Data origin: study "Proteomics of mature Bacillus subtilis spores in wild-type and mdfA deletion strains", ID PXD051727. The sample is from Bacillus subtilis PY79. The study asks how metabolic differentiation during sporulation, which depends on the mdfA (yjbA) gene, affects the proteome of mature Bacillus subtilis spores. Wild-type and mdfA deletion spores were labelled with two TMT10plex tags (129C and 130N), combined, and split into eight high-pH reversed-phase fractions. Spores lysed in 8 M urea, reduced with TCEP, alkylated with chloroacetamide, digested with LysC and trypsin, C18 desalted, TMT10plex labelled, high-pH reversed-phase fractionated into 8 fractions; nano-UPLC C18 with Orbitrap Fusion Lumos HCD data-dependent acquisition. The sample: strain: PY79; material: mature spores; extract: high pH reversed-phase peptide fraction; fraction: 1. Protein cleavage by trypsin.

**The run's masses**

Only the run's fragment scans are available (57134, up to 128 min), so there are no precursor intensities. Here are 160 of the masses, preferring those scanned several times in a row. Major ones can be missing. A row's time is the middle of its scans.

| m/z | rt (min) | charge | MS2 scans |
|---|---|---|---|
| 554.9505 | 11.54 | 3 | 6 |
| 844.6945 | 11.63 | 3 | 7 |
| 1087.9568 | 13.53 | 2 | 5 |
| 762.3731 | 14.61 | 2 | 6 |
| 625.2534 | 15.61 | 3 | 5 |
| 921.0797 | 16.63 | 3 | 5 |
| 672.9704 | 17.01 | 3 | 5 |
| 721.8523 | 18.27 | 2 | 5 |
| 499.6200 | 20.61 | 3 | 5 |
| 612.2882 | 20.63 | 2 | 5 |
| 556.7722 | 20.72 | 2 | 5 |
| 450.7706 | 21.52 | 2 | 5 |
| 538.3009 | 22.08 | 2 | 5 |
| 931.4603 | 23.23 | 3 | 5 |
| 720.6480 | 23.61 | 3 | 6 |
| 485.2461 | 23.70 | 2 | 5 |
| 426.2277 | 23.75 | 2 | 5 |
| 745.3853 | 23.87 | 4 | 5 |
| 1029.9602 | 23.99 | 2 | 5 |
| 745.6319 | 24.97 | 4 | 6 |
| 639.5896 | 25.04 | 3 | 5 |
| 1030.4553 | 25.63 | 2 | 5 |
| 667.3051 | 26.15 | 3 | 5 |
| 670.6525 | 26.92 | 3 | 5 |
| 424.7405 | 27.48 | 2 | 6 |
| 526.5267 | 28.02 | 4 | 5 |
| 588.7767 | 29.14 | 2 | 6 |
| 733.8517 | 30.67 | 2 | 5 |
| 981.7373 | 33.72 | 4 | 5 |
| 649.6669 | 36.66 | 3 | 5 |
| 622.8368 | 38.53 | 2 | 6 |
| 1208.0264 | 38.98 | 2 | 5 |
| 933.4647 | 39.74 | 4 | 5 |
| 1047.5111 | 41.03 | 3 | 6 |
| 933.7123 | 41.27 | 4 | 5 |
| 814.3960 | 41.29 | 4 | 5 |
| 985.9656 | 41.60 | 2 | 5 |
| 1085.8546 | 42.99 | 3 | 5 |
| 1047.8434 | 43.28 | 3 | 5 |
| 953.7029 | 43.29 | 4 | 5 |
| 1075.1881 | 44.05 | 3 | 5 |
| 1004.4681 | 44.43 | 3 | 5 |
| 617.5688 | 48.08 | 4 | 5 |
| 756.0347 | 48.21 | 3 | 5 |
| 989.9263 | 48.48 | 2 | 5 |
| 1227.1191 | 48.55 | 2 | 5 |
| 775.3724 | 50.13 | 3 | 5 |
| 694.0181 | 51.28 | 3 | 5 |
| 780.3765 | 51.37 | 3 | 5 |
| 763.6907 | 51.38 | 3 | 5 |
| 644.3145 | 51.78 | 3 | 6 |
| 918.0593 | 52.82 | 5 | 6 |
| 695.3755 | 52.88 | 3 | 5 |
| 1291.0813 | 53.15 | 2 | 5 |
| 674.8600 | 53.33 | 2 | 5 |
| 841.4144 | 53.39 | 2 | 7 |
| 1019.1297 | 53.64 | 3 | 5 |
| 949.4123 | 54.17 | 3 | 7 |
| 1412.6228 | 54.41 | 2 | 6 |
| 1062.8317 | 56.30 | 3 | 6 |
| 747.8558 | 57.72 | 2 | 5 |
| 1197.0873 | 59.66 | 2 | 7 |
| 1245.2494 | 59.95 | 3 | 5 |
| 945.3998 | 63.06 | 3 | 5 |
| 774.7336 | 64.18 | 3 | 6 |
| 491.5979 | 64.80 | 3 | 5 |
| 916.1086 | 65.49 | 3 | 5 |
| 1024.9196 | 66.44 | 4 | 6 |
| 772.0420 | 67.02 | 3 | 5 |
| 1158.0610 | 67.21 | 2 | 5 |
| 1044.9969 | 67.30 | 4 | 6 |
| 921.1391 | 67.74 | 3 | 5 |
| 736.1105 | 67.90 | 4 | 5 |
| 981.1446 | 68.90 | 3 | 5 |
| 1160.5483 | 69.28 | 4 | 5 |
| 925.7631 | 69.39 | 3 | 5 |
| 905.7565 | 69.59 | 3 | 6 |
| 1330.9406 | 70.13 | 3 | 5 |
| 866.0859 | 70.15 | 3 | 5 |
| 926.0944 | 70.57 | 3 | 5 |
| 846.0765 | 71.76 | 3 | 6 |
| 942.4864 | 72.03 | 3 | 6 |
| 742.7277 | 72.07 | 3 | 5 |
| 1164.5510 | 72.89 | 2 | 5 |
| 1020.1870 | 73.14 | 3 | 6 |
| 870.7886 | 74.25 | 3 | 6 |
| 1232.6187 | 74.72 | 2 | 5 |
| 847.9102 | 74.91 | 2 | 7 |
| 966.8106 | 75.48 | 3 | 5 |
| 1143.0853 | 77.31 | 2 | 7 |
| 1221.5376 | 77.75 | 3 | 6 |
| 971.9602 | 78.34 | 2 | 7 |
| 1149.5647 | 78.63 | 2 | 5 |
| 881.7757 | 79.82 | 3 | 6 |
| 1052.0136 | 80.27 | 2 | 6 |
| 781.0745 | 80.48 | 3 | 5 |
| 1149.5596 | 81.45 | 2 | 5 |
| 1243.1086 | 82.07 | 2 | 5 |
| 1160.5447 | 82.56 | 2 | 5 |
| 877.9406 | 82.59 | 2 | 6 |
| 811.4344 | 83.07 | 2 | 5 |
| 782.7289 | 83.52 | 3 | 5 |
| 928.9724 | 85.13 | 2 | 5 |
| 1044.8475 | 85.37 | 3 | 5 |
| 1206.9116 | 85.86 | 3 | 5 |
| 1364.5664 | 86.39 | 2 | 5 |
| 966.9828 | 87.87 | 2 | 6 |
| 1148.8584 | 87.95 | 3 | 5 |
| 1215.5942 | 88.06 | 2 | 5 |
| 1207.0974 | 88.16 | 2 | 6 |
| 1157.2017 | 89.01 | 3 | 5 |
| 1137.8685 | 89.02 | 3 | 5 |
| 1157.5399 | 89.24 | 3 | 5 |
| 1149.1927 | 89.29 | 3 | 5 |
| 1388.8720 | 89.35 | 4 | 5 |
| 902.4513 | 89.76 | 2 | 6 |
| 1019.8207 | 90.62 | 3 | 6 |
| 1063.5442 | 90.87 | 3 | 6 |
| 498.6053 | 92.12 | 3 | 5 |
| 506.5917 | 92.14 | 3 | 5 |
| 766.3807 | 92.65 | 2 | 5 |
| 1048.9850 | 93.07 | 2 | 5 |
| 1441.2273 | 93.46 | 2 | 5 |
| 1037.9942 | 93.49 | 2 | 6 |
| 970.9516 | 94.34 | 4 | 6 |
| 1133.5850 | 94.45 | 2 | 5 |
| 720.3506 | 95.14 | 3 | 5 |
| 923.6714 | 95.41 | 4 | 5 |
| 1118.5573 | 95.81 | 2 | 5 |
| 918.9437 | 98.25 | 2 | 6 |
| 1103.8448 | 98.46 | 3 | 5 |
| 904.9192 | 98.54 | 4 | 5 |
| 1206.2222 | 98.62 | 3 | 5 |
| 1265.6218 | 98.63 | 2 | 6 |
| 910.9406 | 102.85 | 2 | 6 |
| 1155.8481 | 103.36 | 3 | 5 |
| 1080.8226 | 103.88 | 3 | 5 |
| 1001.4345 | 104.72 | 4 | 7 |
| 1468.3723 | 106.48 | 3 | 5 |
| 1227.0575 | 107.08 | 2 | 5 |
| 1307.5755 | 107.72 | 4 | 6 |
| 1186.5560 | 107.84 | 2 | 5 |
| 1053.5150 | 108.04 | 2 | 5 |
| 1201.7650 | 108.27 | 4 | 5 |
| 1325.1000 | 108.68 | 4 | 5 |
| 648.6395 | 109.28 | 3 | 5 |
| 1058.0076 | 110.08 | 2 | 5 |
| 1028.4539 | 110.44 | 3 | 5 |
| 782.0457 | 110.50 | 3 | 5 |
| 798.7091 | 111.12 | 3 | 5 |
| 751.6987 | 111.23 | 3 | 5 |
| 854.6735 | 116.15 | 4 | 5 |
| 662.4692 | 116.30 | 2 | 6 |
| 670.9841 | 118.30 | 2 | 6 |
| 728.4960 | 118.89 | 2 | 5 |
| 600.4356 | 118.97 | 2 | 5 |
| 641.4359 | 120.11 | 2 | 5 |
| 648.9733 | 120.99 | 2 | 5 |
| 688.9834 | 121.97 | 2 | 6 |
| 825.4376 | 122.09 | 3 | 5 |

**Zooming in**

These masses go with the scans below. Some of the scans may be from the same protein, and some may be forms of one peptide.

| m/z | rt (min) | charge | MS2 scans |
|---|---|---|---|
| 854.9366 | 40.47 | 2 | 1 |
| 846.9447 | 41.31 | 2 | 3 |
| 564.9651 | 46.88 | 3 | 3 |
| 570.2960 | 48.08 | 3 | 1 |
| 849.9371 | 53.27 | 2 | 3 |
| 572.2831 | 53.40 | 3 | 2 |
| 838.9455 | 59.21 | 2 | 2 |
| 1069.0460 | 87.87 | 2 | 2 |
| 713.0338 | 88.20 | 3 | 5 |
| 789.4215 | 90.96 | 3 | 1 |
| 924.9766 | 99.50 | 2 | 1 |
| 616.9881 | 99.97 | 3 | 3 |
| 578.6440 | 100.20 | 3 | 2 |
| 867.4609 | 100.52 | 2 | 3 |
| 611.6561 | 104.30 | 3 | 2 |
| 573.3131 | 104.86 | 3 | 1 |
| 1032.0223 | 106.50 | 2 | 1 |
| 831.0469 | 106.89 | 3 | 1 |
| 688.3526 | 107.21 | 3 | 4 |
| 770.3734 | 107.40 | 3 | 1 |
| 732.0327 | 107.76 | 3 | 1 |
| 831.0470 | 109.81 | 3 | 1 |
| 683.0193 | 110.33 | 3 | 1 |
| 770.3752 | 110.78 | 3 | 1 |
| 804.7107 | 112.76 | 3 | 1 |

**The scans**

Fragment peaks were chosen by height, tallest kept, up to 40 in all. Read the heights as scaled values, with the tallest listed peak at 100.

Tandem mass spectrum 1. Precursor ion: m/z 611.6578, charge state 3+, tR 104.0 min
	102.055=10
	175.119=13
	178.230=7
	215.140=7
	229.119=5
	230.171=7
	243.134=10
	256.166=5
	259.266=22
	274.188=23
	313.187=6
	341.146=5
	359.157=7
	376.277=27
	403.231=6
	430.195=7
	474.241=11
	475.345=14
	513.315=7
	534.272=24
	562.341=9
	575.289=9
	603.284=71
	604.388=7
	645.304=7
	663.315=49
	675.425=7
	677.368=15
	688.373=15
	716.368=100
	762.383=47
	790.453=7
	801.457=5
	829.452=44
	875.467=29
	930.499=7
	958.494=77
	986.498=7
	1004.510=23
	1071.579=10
ID: (tmt)-DEELLELVEMEVR (99%)
Interpreted peaks: imm(E) 102.055, y1 175.119, int EL-CO 215.140, int VE 229.119, intact tag 230.171, int EL 243.134, y2 274.188, y3 403.231, b2 474.241, y4 534.272, a3 575.289, b3 603.284, y5-H2O 645.304, y5 663.315, a4 688.373, b4 716.368, y6 762.383, a5 801.457, b5 829.452, y7 875.467, a6 930.499, b6 958.494, y8-H2O 986.498, y8 1004.510, b7 1071.579

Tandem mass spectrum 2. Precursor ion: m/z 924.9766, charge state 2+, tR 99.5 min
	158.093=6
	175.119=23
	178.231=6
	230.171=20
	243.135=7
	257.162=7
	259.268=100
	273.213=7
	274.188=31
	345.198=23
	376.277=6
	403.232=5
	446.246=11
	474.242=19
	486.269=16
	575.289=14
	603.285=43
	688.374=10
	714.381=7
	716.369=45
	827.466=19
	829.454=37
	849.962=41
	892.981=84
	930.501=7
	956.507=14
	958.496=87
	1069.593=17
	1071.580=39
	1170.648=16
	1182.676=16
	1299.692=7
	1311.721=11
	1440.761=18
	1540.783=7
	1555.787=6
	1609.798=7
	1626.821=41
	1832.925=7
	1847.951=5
Relative to scan 1, this peptide measures about 15.99 Da heavier. The peaks in common include that scan's b3, b4, b5, b6, b7, y1, y2 and y3.
ID: (tmt)-DEELLELVEM(ox)EVR (99%)
Interpreted peaks: y1-NH3 158.093, y1 175.119, intact tag 230.171, int EL 243.135, y2-NH3 257.162, y2 274.188, b1 345.198, y3 403.232, a2 446.246, b2 474.242, y4-CH4SO 486.269, a3 575.289, b3 603.285, a4 688.374, y6-CH4SO 714.381, b4 716.369, y7-CH4SO 827.466, b5 829.454, p-CH4SO 2+ 892.981, a6 930.501, y8-CH4SO 956.507, b6 958.496, y9-CH4SO 1069.593, b7 1071.580, b8 1170.648, y10-CH4SO 1182.676, b9 1299.692, y11-CH4SO 1311.721, y12-CH4SO 1440.761

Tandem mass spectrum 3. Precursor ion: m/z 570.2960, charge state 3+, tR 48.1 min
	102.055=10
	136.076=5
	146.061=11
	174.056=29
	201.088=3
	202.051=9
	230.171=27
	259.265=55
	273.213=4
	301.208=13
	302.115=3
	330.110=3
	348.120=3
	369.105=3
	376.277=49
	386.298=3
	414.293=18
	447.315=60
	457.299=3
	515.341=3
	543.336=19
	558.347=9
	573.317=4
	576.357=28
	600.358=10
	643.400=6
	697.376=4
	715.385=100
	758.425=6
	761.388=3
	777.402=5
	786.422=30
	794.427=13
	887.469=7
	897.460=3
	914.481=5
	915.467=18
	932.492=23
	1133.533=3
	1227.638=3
ID: (tmt)-ALEGDAEW(diox)EAK(tmt) (90%)
Interpreted peaks: imm(E) 102.055, int AE 201.088, intact tag 230.171, a1 273.213, b1 301.208, int EW(diox)-H2O 330.110, int EW(diox) 348.120, y1 376.277, a2 386.298, b2 414.293, y2 447.315, a3 515.341, b3 543.336, y3-H2O 558.347, y3 576.357, b4 600.358, b5-H2O 697.376, b5 715.385, a6 758.425, y4-NH3 777.402, b6 786.422, y4 794.427, a7 887.469, b7-H2O 897.460, b7 915.467, b8 1133.533

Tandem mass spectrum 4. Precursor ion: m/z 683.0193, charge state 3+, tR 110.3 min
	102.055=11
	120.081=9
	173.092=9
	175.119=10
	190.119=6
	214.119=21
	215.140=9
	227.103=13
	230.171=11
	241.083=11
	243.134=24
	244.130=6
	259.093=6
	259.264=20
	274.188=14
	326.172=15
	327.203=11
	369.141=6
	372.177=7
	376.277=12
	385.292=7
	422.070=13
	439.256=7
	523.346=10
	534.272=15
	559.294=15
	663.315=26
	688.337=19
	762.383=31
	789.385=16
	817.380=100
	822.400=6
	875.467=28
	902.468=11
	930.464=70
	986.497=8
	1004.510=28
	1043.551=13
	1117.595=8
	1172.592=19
Compared with scan 1, the neutral mass is about 214.08 Da heavier. Recurring here: that scan's y1, y2, y4, y5, y6, y7 and y8. Moved by the same mass: scan 1's b2 to 688.337 (b4 here), b3 to 817.380 (b5 here), b4 to 930.464 (b6 here), b5 to 1043.551 (b7 here), b6 to 1172.592 (b8 here).
ID: (tmt)-VDDEELLELVEMEVR (99%)
Interpreted peaks: imm(E) 102.055, y1 175.119, int EL-CO 215.140, intact tag 230.171, int EE-H2O 241.083, int EL 243.134, int EE 259.093, y2 274.188, int EEL 372.177, y4 534.272, b3 559.294, y5 663.315, b4 688.337, y6 762.383, a5 789.385, b5 817.380, y7 875.467, a6 902.468, b6 930.464, y8-H2O 986.497, y8 1004.510, b7 1043.551, y9 1117.595, b8 1172.592

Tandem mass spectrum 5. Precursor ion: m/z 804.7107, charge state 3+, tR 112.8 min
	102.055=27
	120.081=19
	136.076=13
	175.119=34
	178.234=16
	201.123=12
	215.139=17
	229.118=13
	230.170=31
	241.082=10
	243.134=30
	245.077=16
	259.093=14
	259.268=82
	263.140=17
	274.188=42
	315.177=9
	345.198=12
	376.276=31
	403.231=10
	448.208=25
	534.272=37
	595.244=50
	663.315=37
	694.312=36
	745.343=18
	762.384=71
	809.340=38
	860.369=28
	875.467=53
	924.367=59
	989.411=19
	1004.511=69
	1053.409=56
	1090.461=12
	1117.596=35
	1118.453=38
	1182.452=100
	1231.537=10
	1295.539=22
Compared with scan 2, this peptide measures about 563.17 Da heavier. Recurring here: scan 2's y1, y2 and y3.
ID: (tmt)-CDM(ox)VDDEELLELVEMEVR (99%)
Interpreted peaks: imm(E) 102.055, y1 175.119, int VE-CO 201.123, int EL-CO 215.139, int VE 229.118, intact tag 230.170, int EE-H2O 241.082, int EL 243.134, int DE 245.077, int EE 259.093, y2 274.188, y3 403.231, b2 448.208, y4 534.272, b3 595.244, y5 663.315, b4 694.312, b5-CH4SO 745.343, y6 762.384, b5 809.340, b6-CH4SO 860.369, y7 875.467, b6 924.367, b7-CH4SO 989.411, y8 1004.511, b7 1053.409, y9 1117.596, b8-CH4SO 1118.453, b8 1182.452, b9-CH4SO 1231.537, b9 1295.539

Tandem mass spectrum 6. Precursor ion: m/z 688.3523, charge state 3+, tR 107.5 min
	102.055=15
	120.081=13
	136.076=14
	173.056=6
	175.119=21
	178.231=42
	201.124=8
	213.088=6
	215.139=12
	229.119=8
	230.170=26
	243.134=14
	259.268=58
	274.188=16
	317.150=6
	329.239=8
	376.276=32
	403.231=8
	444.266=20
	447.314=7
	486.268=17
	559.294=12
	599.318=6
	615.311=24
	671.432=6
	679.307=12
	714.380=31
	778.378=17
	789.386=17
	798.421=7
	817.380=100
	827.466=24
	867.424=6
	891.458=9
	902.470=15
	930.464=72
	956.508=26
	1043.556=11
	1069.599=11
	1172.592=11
Against scan 4, this peptide measures about 16.00 Da heavier. Recurring here: that scan's b3, b5, b6, b7, b8, y1 and y2. Shifted by that mass: scan 4's y5 to 679.307, y6 to 778.378, y7 to 891.458.
ID: (tmt)-VDDEELLELVEM(ox)EVR (99%)
Interpreted peaks: imm(E) 102.055, y1 175.119, int VE-CO 201.124, int EL-CO 215.139, int VE 229.119, intact tag 230.170, int EL 243.134, y2 274.188, b1 329.239, y3 403.231, b2 444.266, y4-CH4SO 486.268, b3 559.294, y5-CH4SO 615.311, y5 679.307, y6-CH4SO 714.380, y6 778.378, a5 789.386, b5 817.380, y7-CH4SO 827.466, y7 891.458, a6 902.470, b6 930.464, y8-CH4SO 956.508, b7 1043.556, b8 1172.592

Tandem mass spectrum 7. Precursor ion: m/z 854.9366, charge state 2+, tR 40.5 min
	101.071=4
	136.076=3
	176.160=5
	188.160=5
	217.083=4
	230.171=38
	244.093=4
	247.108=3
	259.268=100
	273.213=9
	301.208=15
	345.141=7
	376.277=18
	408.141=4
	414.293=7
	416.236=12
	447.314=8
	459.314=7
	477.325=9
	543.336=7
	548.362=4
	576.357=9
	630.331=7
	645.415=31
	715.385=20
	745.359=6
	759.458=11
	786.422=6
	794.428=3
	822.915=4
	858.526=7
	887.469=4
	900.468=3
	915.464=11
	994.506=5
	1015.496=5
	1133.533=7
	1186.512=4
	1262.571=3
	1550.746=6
Same neutral mass as scan 3, at another charge, but 8 min earlier. The peaks in common include scan 3's b5, b6, b7, b8, y1, y2, y3 and y4.
ID: (tmt)-ALEGDAEW(diox)EAK(tmt) (90%)
Interpreted peaks: intact tag 230.171, int GDA 244.093, a1 273.213, b1 301.208, y1 376.277, b2 414.293, y2 447.314, b3 543.336, y3 576.357, b5 715.385, b6 786.422, y4 794.428, a7 887.469, b7 915.464, y6 994.506, b8 1133.533, b9 1262.571

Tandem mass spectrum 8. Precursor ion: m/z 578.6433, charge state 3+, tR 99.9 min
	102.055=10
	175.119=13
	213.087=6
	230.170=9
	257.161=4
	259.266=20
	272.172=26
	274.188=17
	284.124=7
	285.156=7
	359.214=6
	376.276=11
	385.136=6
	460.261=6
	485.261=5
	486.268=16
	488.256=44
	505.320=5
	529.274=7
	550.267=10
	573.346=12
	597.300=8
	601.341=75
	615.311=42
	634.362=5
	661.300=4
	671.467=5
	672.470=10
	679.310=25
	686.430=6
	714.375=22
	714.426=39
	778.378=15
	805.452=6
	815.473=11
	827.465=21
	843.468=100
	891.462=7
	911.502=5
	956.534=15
Compared with scan 2, the neutral mass is about 115.03 Da lighter. Shared peaks include that scan's y1 and y2. Moved by the same mass: scan 2's b2 to 359.214 (b1 here), b3 to 488.256 (b2 here), b4 to 601.341 (b3 here), b5 to 714.426 (b4 here), b6 to 843.468 (b5 here).
ID: (tmt)-EELLELVEM(ox)EVR (99%)
Interpreted peaks: imm(E) 102.055, y1 175.119, intact tag 230.170, y2-NH3 257.161, y2 274.188, b1 359.214, a2 460.261, int ELLE 485.261, y4-CH4SO 486.268, b2 488.256, y4 550.267, a3 573.346, b3 601.341, y5-CH4SO 615.311, y5-H2O 661.300, y5 679.310, a4 686.430, y6-CH4SO 714.375, b4 714.426, y6 778.378, a5 815.473, y7-CH4SO 827.465, b5 843.468, y7 891.462

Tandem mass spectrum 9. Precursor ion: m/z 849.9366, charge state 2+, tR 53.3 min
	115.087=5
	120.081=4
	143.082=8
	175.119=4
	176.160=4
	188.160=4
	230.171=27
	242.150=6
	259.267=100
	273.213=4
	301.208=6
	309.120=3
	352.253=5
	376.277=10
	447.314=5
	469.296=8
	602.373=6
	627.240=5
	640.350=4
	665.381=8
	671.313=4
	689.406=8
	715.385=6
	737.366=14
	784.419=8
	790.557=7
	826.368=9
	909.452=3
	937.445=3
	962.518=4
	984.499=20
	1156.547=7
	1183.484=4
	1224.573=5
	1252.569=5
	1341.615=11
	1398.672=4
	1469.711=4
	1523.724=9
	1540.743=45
Against scan 7, the neutral mass is about 10.00 Da lighter. The peaks in common include that scan's b1, b5, y1 and y2. Shifted by that mass: that scan's b9 to 1252.569, y4 to 784.419, y6 to 984.499.
ID: (tmt)-ALEGDAEWEAK(tmt) and a sodium ion in place of a proton (+21.982 Da), position not fixed by the fragments (90%)
Interpreted peaks: intact tag 230.171, a1 273.213, b1 301.208, y1 376.277, y2 447.314, b5 715.385, y4 784.419, y6 984.499, y8 1156.547, a9 1224.573, b9 1252.569, y10 1398.672

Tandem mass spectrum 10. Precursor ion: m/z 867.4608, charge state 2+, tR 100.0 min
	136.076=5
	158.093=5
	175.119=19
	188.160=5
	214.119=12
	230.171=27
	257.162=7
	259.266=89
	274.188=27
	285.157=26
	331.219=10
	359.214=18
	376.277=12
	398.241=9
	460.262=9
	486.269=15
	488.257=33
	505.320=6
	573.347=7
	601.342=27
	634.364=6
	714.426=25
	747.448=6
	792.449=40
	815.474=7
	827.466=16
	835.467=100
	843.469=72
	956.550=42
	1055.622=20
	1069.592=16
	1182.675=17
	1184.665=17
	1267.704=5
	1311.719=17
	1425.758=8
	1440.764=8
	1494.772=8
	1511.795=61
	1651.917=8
The same neutral mass as scan 8, in a different charge state and at about the same time. Recurring here: that scan's b1, b2, b3, b4, b5, y1 and y2.
ID: (tmt)-EELLELVEM(ox)EVR (99%)
Interpreted peaks: y1-NH3 158.093, y1 175.119, intact tag 230.171, y2-NH3 257.162, y2 274.188, a1 331.219, b1 359.214, a2 460.262, y4-CH4SO 486.269, b2 488.257, a3 573.347, b3 601.342, b4 714.426, a5 815.474, y7-CH4SO 827.466, p-CH4SO 2+ 835.467, b5 843.469, b6 956.550, b7 1055.622, y9-CH4SO 1069.592, y10-CH4SO 1182.675, b8 1184.665, b9-CH4SO 1267.704, y11-CH4SO 1311.719

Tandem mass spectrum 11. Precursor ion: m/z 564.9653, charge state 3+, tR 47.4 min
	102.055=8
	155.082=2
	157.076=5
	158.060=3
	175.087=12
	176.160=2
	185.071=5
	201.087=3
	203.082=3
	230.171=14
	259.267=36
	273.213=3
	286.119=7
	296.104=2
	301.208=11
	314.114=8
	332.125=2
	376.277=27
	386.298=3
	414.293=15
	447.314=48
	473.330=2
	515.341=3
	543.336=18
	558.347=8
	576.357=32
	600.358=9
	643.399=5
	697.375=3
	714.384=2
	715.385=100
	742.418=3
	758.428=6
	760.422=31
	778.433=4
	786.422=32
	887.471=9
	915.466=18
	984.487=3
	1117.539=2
Compared with scan 9, this peptide measures about 5.98 Da lighter. Shared peaks include that scan's b1, b5, y1 and y2. Shifted by that mass: scan 9's y4 to 778.433.
ID: (tmt)-ALEGDAEW(ox)EAK(tmt) (90%)
Interpreted peaks: imm(E) 102.055, int AE 201.087, intact tag 230.171, a1 273.213, b1 301.208, int EW(ox)-H2O 314.114, int EW(ox) 332.125, y1 376.277, a2 386.298, b2 414.293, y2 447.314, a3 515.341, b3 543.336, y3-H2O 558.347, y3 576.357, b4 600.358, b5-H2O 697.375, b5 715.385, a6 758.428, y4-H2O 760.422, y4 778.433, b6 786.422, a7 887.471, b7 915.466, b8 1117.539

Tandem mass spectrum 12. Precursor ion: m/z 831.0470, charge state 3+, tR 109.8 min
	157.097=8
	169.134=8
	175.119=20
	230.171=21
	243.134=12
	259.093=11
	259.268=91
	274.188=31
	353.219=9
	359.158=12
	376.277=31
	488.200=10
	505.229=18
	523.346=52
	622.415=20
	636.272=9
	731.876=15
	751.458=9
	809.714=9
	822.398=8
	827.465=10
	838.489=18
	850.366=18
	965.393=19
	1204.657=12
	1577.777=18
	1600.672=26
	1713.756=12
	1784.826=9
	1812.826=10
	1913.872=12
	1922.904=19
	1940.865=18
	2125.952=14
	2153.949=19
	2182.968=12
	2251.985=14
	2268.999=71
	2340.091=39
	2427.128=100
Against scan 6, the neutral mass is about 428.08 Da heavier. The peaks in common include scan 6's y1 and y2. Moved by the same mass: that scan's b8 to 1600.672 (b11 here).
ID: (tmt)-C(cam)DMVDDEELLELVEM(ox)EVR and a sodium ion in place of a proton (+21.982 Da), position not fixed by the fragments (90%)
Interpreted peaks: y1 175.119, intact tag 230.171, y2 274.188, b2 505.229, b3 636.272, p-CH4SO 3+ 809.714, y7-CH4SO 827.465, b5 850.366, b6 965.393, y13-CH4SO 1577.777, b11 1600.672, b12 1713.756, a13 1784.826, b13 1812.826, y16-CH4SO 1922.904, b16-CH4SO 2153.949

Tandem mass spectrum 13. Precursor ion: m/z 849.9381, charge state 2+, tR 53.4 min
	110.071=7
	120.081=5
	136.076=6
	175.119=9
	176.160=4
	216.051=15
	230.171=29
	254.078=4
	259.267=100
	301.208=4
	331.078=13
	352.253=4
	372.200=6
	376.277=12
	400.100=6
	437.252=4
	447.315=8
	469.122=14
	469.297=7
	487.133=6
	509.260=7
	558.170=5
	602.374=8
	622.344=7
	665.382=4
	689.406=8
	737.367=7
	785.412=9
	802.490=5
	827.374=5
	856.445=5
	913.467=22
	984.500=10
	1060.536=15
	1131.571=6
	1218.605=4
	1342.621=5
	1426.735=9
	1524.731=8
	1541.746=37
ID: (tmt)-ALEGDAEWEAK(tmt), carrying a sodium ion in place of a proton (+21.982 Da) at an undetermined site (40%)
Interpreted peaks: intact tag 230.171, b1 301.208, y1 376.277, y2 447.315, y5 913.467, y6 984.500

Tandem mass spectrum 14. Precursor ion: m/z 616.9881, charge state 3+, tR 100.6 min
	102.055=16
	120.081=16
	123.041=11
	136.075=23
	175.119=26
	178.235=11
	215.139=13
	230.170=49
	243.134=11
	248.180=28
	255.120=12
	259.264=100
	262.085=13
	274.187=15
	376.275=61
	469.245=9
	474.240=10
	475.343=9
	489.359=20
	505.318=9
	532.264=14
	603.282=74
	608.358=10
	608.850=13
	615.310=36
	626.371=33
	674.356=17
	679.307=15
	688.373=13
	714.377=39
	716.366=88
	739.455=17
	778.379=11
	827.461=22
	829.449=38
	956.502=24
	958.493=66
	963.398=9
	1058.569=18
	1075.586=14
The same neutral mass as scan 2, in a different charge state. Shared peaks include scan 2's b2, b3, b4, b5, b6, y1 and y2.
ID: (tmt)-DEELLELVEM(ox)EVR (99%)
Interpreted peaks: imm(E) 102.055, y1 175.119, intact tag 230.170, y2 274.187, b2 474.240, b3 603.282, y5-CH4SO 615.310, y5 679.307, a4 688.373, y6-CH4SO 714.377, b4 716.366, y6 778.379, y7-CH4SO 827.461, b5 829.449, y8-CH4SO 956.502, b6 958.493

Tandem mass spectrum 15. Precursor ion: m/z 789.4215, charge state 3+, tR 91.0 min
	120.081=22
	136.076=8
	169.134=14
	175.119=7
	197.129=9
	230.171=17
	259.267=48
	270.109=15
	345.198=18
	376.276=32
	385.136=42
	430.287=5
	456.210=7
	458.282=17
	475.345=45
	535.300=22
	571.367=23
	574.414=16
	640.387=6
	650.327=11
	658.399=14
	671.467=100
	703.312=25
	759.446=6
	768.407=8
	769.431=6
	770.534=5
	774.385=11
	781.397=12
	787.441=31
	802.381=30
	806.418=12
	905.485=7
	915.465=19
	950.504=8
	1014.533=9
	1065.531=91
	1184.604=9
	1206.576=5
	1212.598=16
ID: (tmt)-DLLSEYDFPGDDVPVVK(tmt) (99%)
Interpreted peaks: imm(F) 120.081, imm(Y) 136.076, int VP-CO 169.134, int VP 197.129, intact tag 230.171, int PGD 270.109, b1 345.198, y1 376.276, int PGDD 385.136, a2 430.287, b2 458.282, y2 475.345, b3 571.367, y3 574.414, b4-H2O 640.387, b4 658.399, y4 671.467, a5 759.446, b5-H2O 769.431, y5 770.534, b5 787.441, b6 950.504, b7 1065.531, a8 1184.604, b8 1212.598

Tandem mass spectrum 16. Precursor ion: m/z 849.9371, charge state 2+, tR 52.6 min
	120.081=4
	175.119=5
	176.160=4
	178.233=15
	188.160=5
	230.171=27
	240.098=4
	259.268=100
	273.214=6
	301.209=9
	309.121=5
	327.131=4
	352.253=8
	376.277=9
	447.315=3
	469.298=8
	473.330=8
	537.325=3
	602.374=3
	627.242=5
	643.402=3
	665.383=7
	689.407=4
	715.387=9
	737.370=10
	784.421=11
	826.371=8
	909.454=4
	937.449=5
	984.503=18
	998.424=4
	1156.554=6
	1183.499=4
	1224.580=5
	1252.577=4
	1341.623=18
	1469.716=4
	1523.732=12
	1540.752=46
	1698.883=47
The same precursor as scan 9. The peaks in common include scan 9's b1, b5, b9, y1, y2, y4, y6 and y8.
ID: (tmt)-ALEGDAEWEAK(tmt), carrying a sodium ion in place of a proton (+21.982 Da) at an undetermined site (90%)
Interpreted peaks: intact tag 230.171, a1 273.214, b1 301.209, y1 376.277, y2 447.315, b5 715.387, y4 784.421, y6 984.503, y8 1156.554, a9 1224.580, b9 1252.577, p 1698.883

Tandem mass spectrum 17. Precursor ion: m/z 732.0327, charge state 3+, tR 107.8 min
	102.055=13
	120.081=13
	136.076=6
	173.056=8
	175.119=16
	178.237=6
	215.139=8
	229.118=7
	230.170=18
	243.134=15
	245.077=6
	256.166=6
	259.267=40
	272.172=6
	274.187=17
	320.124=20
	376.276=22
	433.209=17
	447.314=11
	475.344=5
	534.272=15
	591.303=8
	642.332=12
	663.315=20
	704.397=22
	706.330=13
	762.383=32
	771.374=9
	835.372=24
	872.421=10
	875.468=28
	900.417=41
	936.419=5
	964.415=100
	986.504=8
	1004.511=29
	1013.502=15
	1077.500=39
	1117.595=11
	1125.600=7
Against scan 6, the neutral mass is about 131.04 Da heavier. Shared peaks include scan 6's y1 and y2. Moved by the same mass: scan 6's y3 to 534.272 (y4 here).
ID: (tmt)-M(ox)VDDEELLELVEMEVR (99%)
Interpreted peaks: imm(E) 102.055, y1 175.119, int EL-CO 215.139, int VE 229.118, intact tag 230.170, int EL 243.134, int DE 245.077, y2 274.187, y4 534.272, b3 591.303, b4-CH4SO 642.332, y5 663.315, b4 706.330, y6 762.383, b5-CH4SO 771.374, b5 835.372, y7 875.468, b6-CH4SO 900.417, a6 936.419, b6 964.415, y8-H2O 986.504, y8 1004.511, b7-CH4SO 1013.502, b7 1077.500, y9 1117.595

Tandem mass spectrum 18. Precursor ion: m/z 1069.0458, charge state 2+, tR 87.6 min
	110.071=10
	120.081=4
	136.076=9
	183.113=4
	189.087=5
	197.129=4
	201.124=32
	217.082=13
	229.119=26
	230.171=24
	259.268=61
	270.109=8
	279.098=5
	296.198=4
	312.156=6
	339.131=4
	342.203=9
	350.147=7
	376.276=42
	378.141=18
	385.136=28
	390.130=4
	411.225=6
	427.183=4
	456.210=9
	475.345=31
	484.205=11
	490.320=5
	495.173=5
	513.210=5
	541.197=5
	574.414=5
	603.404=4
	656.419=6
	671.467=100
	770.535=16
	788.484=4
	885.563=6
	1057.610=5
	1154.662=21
Against scan 15, the neutral mass is about 229.17 Da lighter. Recurring here: that scan's y1, y2, y3, y4 and y5. Moved by the same mass: scan 15's b2 to 229.119, b3 to 342.203.
ID: DLLSEYDFPGDDVPVVK(tmt) (99%)
Interpreted peaks: imm(F) 120.081, imm(Y) 136.076, int SE-CO 189.087, int VP 197.129, a2 201.124, int SE 217.082, b2 229.119, intact tag 230.171, int PGD 270.109, int YD 279.098, int VPV 296.198, int DVP 312.156, b3 342.203, y1 376.276, int PGDD 385.136, b4-H2O 411.225, int DDVP 427.183, y2 475.345, int PGDDV 484.205, int SEYD 495.173, y3 574.414, y4 671.467, y5 770.535, y6 885.563, y8 1057.610, y9 1154.662

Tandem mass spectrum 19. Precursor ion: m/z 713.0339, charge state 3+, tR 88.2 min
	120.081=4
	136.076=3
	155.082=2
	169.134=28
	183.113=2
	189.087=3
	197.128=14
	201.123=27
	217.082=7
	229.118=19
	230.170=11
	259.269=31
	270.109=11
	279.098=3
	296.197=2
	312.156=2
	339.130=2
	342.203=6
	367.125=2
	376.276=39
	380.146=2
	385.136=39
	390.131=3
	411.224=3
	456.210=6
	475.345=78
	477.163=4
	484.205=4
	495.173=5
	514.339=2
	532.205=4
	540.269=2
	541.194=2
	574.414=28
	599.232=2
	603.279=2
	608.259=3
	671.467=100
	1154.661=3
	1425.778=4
The same neutral mass as scan 18, at another charge. Recurring here: scan 18's b2, b3, y1, y2, y3, y4 and y9.
ID: DLLSEYDFPGDDVPVVK(tmt) (90%)
Interpreted peaks: imm(F) 120.081, imm(Y) 136.076, int PG 155.082, int VP-CO 169.134, int SE-CO 189.087, int VP 197.128, a2 201.123, int SE 217.082, b2 229.118, intact tag 230.170, int PGD 270.109, int YD 279.098, int VPV 296.197, int DVP 312.156, b3 342.203, y1 376.276, int SEY 380.146, int PGDD 385.136, b4-H2O 411.224, y2 475.345, int PGDDV 484.205, int SEYD 495.173, b5-H2O 540.269, y3 574.414, y4 671.467, y9 1154.661

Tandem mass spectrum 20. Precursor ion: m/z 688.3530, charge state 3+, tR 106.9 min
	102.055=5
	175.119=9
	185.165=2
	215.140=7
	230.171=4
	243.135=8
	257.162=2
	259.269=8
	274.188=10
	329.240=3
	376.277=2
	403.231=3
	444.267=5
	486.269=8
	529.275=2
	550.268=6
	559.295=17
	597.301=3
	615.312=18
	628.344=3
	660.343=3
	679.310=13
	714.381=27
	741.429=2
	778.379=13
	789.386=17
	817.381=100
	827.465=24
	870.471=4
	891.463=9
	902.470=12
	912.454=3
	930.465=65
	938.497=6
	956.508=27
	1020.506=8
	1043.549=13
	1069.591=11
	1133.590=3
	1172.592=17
Same precursor as scan 6. The peaks in common include that scan's b7, b8, y1, y2, y3, y5, y6 and y7.
ID: (tmt)-VDDEELLELVEM(ox)EVR (99%)
Interpreted peaks: imm(E) 102.055, y1 175.119, int EL-CO 215.140, intact tag 230.171, int EL 243.135, y2-NH3 257.162, y2 274.188, b1 329.240, y3 403.231, b2 444.267, y4-CH4SO 486.269, y4 550.268, b3 559.295, y5-CH4SO 615.312, y5 679.310, y6-CH4SO 714.381, y6 778.379, a5 789.386, b5 817.381, y7-CH4SO 827.465, y7 891.463, a6 902.470, b6-H2O 912.454, b6 930.465, y8-CH4SO 956.508, y8 1020.506, b7 1043.549, y9-CH4SO 1069.591, y9 1133.590, b8 1172.592

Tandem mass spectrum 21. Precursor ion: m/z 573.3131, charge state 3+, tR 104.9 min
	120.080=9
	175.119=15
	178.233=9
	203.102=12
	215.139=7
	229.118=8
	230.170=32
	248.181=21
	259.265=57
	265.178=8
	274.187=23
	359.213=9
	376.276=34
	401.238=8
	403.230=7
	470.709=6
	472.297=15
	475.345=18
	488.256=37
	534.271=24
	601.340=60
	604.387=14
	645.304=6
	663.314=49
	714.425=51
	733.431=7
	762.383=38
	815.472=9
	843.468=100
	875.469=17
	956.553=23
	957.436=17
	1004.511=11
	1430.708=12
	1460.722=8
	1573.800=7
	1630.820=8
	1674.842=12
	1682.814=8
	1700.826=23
Compared with scan 10, this peptide measures about 15.99 Da lighter. Shared peaks include that scan's b1, b2, b3, b4, b5, b6, y1 and y2.
ID: (tmt)-EELLELVEMEVR (99%)
Interpreted peaks: y1 175.119, int VE 229.118, intact tag 230.170, y2 274.187, b1 359.213, y3 403.230, b2 488.256, y4 534.271, b3 601.340, y5-H2O 645.304, y5 663.314, b4 714.425, y6 762.383, a5 815.472, b5 843.468, y7 875.469, b6 956.553, y8 1004.511

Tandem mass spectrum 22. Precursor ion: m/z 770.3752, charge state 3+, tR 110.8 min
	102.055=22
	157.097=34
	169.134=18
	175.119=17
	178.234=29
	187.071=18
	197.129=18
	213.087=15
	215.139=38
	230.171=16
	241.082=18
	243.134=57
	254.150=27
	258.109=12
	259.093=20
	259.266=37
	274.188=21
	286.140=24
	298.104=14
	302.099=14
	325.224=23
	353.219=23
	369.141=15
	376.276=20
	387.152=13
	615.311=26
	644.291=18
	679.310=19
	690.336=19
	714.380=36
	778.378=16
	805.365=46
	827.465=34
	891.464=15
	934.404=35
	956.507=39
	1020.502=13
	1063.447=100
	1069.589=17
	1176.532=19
Relative to scan 20, the neutral mass is about 246.07 Da heavier. Recurring here: scan 20's y1, y2, y5, y6, y7 and y8. Moved by the same mass: scan 20's b2 to 690.336 (b4 here), b3 to 805.365 (b5 here), b5 to 1063.447 (b7 here), b6 to 1176.532 (b8 here).
ID: (tmt)-DMVDDEELLELVEM(ox)EVR (99%)
Interpreted peaks: imm(E) 102.055, y1 175.119, intact tag 230.171, y2 274.188, y5-CH4SO 615.311, y5 679.310, b4 690.336, y6-CH4SO 714.380, y6 778.378, b5 805.365, y7-CH4SO 827.465, y7 891.464, b6 934.404, y8-CH4SO 956.507, y8 1020.502, b7 1063.447, y9-CH4SO 1069.589, b8 1176.532

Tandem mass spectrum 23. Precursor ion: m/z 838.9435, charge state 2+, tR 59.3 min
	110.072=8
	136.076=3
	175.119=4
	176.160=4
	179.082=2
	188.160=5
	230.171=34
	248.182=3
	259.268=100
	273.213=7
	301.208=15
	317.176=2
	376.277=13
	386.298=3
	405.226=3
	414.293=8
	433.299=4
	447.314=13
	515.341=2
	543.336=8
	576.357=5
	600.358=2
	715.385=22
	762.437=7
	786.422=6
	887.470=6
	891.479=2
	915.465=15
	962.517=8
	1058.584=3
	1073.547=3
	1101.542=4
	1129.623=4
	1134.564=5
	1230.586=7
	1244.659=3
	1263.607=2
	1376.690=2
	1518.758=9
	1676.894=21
Relative to scan 11, this peptide measures about 16.00 Da lighter. Shared peaks include scan 11's b3, b4, b5, b6, b7, y1, y2 and y3. Shifted by that mass: scan 11's b8 to 1101.542, y4 to 762.437.
ID: (tmt)-ALEGDAEWEAK(tmt) (99%)
Interpreted peaks: intact tag 230.171, a1 273.213, b1 301.208, y1 376.277, a2 386.298, b2 414.293, y2 447.314, a3 515.341, b3 543.336, y3 576.357, b4 600.358, b5 715.385, y4 762.437, b6 786.422, a7 887.470, y5 891.479, b7 915.465, y6 962.517, a8 1073.547, b8 1101.542, y8 1134.564, b9 1230.586, y9 1263.607, y10 1376.690, p 1676.894

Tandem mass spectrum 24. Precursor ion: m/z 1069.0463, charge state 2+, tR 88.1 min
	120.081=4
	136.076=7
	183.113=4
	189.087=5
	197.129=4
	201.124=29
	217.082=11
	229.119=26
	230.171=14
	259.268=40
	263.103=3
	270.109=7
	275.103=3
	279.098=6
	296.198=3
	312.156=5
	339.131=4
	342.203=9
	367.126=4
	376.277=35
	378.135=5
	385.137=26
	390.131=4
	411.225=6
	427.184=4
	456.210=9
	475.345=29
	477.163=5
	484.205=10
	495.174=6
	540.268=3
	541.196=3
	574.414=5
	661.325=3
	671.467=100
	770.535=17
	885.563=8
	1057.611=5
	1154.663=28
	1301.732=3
The same precursor as scan 18. Shared peaks include that scan's y1, y2, y3, y4, y5, y6, y8 and y9.
ID: DLLSEYDFPGDDVPVVK(tmt) (99%)
Interpreted peaks: imm(F) 120.081, imm(Y) 136.076, int SE-CO 189.087, int VP 197.129, a2 201.124, int SE 217.082, b2 229.119, intact tag 230.171, int DF 263.103, int PGD 270.109, int YD 279.098, int VPV 296.198, int DVP 312.156, b3 342.203, y1 376.277, int PGDD 385.137, b4-H2O 411.225, int DDVP 427.184, y2 475.345, int PGDDV 484.205, int SEYD 495.174, b5-H2O 540.268, y3 574.414, y4 671.467, y5 770.535, y6 885.563, y8 1057.611, y9 1154.663, y10 1301.732

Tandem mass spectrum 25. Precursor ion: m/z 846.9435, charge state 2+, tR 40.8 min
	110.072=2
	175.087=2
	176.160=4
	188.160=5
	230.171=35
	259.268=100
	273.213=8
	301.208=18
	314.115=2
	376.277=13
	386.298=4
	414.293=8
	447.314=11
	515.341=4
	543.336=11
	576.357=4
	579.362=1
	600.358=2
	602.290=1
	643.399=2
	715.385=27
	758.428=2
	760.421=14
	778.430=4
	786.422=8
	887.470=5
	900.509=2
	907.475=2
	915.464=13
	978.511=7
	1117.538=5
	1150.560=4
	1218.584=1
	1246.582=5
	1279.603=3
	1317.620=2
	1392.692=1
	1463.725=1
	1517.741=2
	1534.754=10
The same neutral mass as scan 11, in a different charge state, but 7 min earlier. Shared peaks include scan 11's b5, b6, b7, b8, y1, y2, y3 and y4.
ID: (tmt)-ALEGDAEW(ox)EAK(tmt) (90%)
Interpreted peaks: intact tag 230.171, a1 273.213, b1 301.208, y1 376.277, a2 386.298, b2 414.293, y2 447.314, a3 515.341, b3 543.336, y3 576.357, b4 600.358, b5 715.385, a6 758.428, y4-H2O 760.421, y4 778.430, b6 786.422, a7 887.470, y5 907.475, b7 915.464, y6 978.511, b8 1117.538, y8 1150.560, a9 1218.584, b9 1246.582, y9 1279.603, b10 1317.620, y10 1392.692

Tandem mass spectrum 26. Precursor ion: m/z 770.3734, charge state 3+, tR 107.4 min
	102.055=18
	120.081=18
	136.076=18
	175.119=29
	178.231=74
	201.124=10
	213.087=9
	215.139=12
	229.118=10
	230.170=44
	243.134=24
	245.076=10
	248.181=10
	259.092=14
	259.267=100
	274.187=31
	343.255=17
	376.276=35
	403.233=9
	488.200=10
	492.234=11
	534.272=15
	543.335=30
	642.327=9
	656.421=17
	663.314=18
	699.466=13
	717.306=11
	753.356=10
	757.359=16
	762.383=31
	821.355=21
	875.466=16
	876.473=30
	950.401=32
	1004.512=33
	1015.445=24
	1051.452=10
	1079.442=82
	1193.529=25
Compared with scan 5, this peptide measures about 103.01 Da lighter. Recurring here: scan 5's y1, y2, y3, y4, y5, y6, y7 and y8. Moved by the same mass: scan 5's b3 to 492.234 (b2 here), b6 to 821.355 (b5 here), b7 to 950.401 (b6 here), b8 to 1079.442 (b7 here).
ID: (tmt)-DM(ox)VDDEELLELVEMEVR (99%)
Interpreted peaks: imm(E) 102.055, y1 175.119, intact tag 230.170, y2 274.187, y3 403.233, b2 492.234, y4 534.272, b4-CH4SO 642.327, y5 663.314, b5-CH4SO 757.359, y6 762.383, b5 821.355, y7 875.466, b6 950.401, y8 1004.512, b7-CH4SO 1015.445, a7 1051.452, b7 1079.442

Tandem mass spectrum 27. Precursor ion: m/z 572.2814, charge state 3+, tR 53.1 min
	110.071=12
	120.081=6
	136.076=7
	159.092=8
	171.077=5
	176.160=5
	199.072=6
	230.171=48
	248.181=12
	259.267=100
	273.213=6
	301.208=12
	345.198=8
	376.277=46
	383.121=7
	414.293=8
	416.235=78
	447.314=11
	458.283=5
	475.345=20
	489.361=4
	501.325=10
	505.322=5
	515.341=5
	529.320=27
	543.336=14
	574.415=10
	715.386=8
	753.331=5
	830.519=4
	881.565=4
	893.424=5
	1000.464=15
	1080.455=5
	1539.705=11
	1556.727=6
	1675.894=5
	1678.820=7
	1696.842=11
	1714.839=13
Against scan 23, the neutral mass is about 37.95 Da heavier. Recurring here: scan 23's b1, b2, b3, b5, y1 and y2. Shifted by that mass: scan 23's y6 to 1000.464.
ID: (tmt)-ALEGDAEWEAK(tmt) with a calcium ion in place of two protons (+37.947 Da) (unlocalised) (90%)
Interpreted peaks: imm(W) 159.092, intact tag 230.171, a1 273.213, b1 301.208, y1 376.277, b2 414.293, y2 447.314, a3 515.341, b3 543.336, b5 715.386, y6 1000.464, p 1714.839

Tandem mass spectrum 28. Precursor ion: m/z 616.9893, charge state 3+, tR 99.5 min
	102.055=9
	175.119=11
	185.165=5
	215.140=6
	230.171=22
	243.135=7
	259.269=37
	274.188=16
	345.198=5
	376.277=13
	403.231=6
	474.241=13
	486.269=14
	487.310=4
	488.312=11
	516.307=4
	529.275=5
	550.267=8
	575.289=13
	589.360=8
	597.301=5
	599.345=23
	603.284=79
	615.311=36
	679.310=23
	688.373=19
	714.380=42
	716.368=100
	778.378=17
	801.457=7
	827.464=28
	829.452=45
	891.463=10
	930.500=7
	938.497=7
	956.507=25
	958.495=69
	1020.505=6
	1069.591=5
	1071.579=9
Same precursor as scan 14. Shared peaks include scan 14's b3, b4, b5, b6, y1, y2, y5 and y6.
ID: (tmt)-DEELLELVEM(ox)EVR (99%)
Interpreted peaks: imm(E) 102.055, y1 175.119, int EL-CO 215.140, intact tag 230.171, int EL 243.135, y2 274.188, b1 345.198, y3 403.231, b2 474.241, y4-CH4SO 486.269, y4 550.267, a3 575.289, b3 603.284, y5-CH4SO 615.311, y5 679.310, a4 688.373, y6-CH4SO 714.380, b4 716.368, y6 778.378, a5 801.457, y7-CH4SO 827.464, b5 829.452, y7 891.463, a6 930.500, y8-CH4SO 956.507, b6 958.495, y8 1020.505, y9-CH4SO 1069.591, b7 1071.579

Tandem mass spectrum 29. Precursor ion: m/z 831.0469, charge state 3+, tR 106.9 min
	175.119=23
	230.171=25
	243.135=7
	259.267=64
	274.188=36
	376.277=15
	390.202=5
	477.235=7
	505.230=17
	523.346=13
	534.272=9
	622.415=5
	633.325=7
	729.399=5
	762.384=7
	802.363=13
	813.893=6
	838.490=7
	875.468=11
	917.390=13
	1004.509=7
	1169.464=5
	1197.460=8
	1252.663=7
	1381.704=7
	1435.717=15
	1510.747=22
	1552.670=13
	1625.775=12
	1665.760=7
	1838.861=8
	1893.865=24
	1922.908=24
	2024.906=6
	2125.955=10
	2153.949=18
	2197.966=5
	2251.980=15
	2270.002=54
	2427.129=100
The same precursor as scan 12, but 3 min earlier. A modification may sit on another residue here, which would move the fragments between the two sites. Shared peaks include scan 12's b2, y1 and y2.
ID: (tmt)-C(cam)DM(ox)VDDEELLELVEMEVR plus a sodium ion in place of a proton (+21.982 Da), site not determined (90%)
Interpreted peaks: y1 175.119, intact tag 230.171, y2 274.188, b1 390.202, a2 477.235, b2 505.230, y4 534.272, y6 762.384, b5-CH4SO 802.363, y7 875.468, b6-CH4SO 917.390, y8 1004.509, b8-CH4SO 1197.460, y11 1381.704, y12 1510.747, b11-CH4SO 1552.670, y13 1625.775, b12-CH4SO 1665.760, b14-CH4SO 1893.865, y16-CH4SO 1922.908, b15-CH4SO 2024.906, b16-CH4SO 2153.949

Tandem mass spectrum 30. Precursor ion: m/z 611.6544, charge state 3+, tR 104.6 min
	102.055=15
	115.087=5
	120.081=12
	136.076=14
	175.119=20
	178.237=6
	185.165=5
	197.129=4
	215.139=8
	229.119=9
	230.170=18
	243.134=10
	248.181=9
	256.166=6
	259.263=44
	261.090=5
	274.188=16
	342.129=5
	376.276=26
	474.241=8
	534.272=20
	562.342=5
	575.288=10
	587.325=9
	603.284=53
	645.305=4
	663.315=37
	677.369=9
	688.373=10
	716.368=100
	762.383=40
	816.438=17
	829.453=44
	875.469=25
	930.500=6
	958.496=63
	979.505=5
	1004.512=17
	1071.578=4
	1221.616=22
Same precursor as scan 1. Recurring here: that scan's b7, y1, y2, y4, y5, y6, y7 and y8.
ID: (tmt)-DEELLELVEMEVR (99%)
Interpreted peaks: imm(E) 102.055, y1 175.119, int EL-CO 215.139, int VE 229.119, intact tag 230.170, int EL 243.134, int EM 261.090, y2 274.188, b2 474.241, y4 534.272, a3 575.288, b3 603.284, y5-H2O 645.305, y5 663.315, a4 688.373, b4 716.368, y6 762.383, b5 829.453, y7 875.469, a6 930.500, b6 958.496, y8 1004.512, b7 1071.578

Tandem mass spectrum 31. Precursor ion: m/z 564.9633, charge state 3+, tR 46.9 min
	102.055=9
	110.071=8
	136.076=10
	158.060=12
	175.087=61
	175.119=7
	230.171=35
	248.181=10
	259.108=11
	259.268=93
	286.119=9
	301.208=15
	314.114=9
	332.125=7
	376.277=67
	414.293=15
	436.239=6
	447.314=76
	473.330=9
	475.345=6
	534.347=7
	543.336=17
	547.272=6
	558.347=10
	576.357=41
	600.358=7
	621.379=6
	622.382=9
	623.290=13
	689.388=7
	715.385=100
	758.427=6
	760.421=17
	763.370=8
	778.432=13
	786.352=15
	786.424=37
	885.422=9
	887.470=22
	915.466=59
Same neutral mass as scan 25, in a different charge state, but 6 min later. The peaks in common include that scan's b4, b5, b6, b7, y1, y2, y3 and y4.
ID: (tmt)-ALEGDAEW(ox)EAK(tmt) (90%)
Interpreted peaks: imm(E) 102.055, intact tag 230.171, b1 301.208, int EW(ox)-H2O 314.114, int EW(ox) 332.125, y1 376.277, b2 414.293, y2 447.314, b3 543.336, y7 2+ 547.272, y3-H2O 558.347, y3 576.357, b4 600.358, b5 715.385, a6 758.427, y4-H2O 760.421, y4 778.432, b6 786.424, a7 887.470, b7 915.466

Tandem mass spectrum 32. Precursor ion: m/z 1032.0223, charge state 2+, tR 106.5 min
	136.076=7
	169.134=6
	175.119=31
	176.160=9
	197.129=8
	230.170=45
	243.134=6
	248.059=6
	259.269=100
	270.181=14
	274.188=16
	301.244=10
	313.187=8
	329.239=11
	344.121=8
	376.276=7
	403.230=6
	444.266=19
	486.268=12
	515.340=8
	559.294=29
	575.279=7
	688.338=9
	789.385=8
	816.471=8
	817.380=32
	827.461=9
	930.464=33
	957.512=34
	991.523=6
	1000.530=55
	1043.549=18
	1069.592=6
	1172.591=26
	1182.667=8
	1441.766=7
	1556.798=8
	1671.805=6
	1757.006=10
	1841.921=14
Same neutral mass as scan 6, in a different charge state. Recurring here: scan 6's b3, b5, b6, b7, b8, y1, y2 and y3.
ID: (tmt)-VDDEELLELVEM(ox)EVR (99%)
Interpreted peaks: y1 175.119, intact tag 230.170, y2 274.188, a1 301.244, b1 329.239, y3 403.230, b2 444.266, y4-CH4SO 486.268, b3 559.294, b4 688.338, a5 789.385, b5 817.380, y7-CH4SO 827.461, b6 930.464, b7 1043.549, y9-CH4SO 1069.592, b8 1172.591

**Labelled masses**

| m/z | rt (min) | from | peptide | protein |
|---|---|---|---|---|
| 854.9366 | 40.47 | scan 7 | (tmt)-ALEGDAEW(diox)EAK(tmt) | tuf |
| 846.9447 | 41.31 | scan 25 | (tmt)-ALEGDAEW(ox)EAK(tmt) | tuf |
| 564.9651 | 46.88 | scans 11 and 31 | (tmt)-ALEGDAEW(ox)EAK(tmt) | tuf |
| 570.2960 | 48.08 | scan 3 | (tmt)-ALEGDAEW(diox)EAK(tmt) | tuf |
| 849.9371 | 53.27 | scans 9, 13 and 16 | (tmt)-ALEGDAEWEAK(tmt) with a sodium ion in place of a proton (+21.982 Da) (unlocalised) | tuf |
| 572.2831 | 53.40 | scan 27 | (tmt)-ALEGDAEWEAK(tmt) with a calcium ion in place of two protons (+37.947 Da) (unlocalised) | tuf |
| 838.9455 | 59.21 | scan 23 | (tmt)-ALEGDAEWEAK(tmt) | tuf |
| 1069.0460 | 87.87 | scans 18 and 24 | DLLSEYDFPGDDVPVVK(tmt) | tuf |
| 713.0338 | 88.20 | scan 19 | DLLSEYDFPGDDVPVVK(tmt) | tuf |
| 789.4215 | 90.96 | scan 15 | (tmt)-DLLSEYDFPGDDVPVVK(tmt) | tuf |
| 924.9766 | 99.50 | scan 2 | (tmt)-DEELLELVEM(ox)EVR | tuf |
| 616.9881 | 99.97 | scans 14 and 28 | (tmt)-DEELLELVEM(ox)EVR | tuf |
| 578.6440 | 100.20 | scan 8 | (tmt)-EELLELVEM(ox)EVR | tuf |
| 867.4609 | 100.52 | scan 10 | (tmt)-EELLELVEM(ox)EVR | tuf |
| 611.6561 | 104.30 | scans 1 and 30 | (tmt)-DEELLELVEMEVR | tuf |
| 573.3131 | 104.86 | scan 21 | (tmt)-EELLELVEMEVR | tuf |
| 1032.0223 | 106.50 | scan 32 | (tmt)-VDDEELLELVEM(ox)EVR | tuf |
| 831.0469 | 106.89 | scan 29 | (tmt)-C(cam)DM(ox)VDDEELLELVEMEVR plus a sodium ion in place of a proton (+21.982 Da), site not determined | tuf |
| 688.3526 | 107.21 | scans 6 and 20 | (tmt)-VDDEELLELVEM(ox)EVR | tuf |
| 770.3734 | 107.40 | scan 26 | (tmt)-DM(ox)VDDEELLELVEMEVR | tuf |
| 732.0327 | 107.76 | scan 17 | (tmt)-M(ox)VDDEELLELVEMEVR | tuf |
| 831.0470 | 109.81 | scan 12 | (tmt)-C(cam)DMVDDEELLELVEM(ox)EVR plus a sodium ion in place of a proton (+21.982 Da), site not determined | tuf |
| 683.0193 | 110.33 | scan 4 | (tmt)-VDDEELLELVEMEVR | tuf |
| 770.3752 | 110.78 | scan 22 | (tmt)-DMVDDEELLELVEM(ox)EVR | tuf |
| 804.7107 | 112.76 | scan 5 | (tmt)-CDM(ox)VDDEELLELVEMEVR | tuf |

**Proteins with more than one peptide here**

- Scans 1, 2, 3, 4, 5, 6, 7, 8, 9, 10, 11, 12, 14, 15, 16, 17, 18, 19, 20, 21, 22, 23, 24, 25, 26, 27, 28, 29, 30, 31 and 32: 8 peptides of Elongation factor Tu (tuf, P33166). These scans cover residues 139-173 and 179-189 of its 396 residues. Scan 13 may belong here too.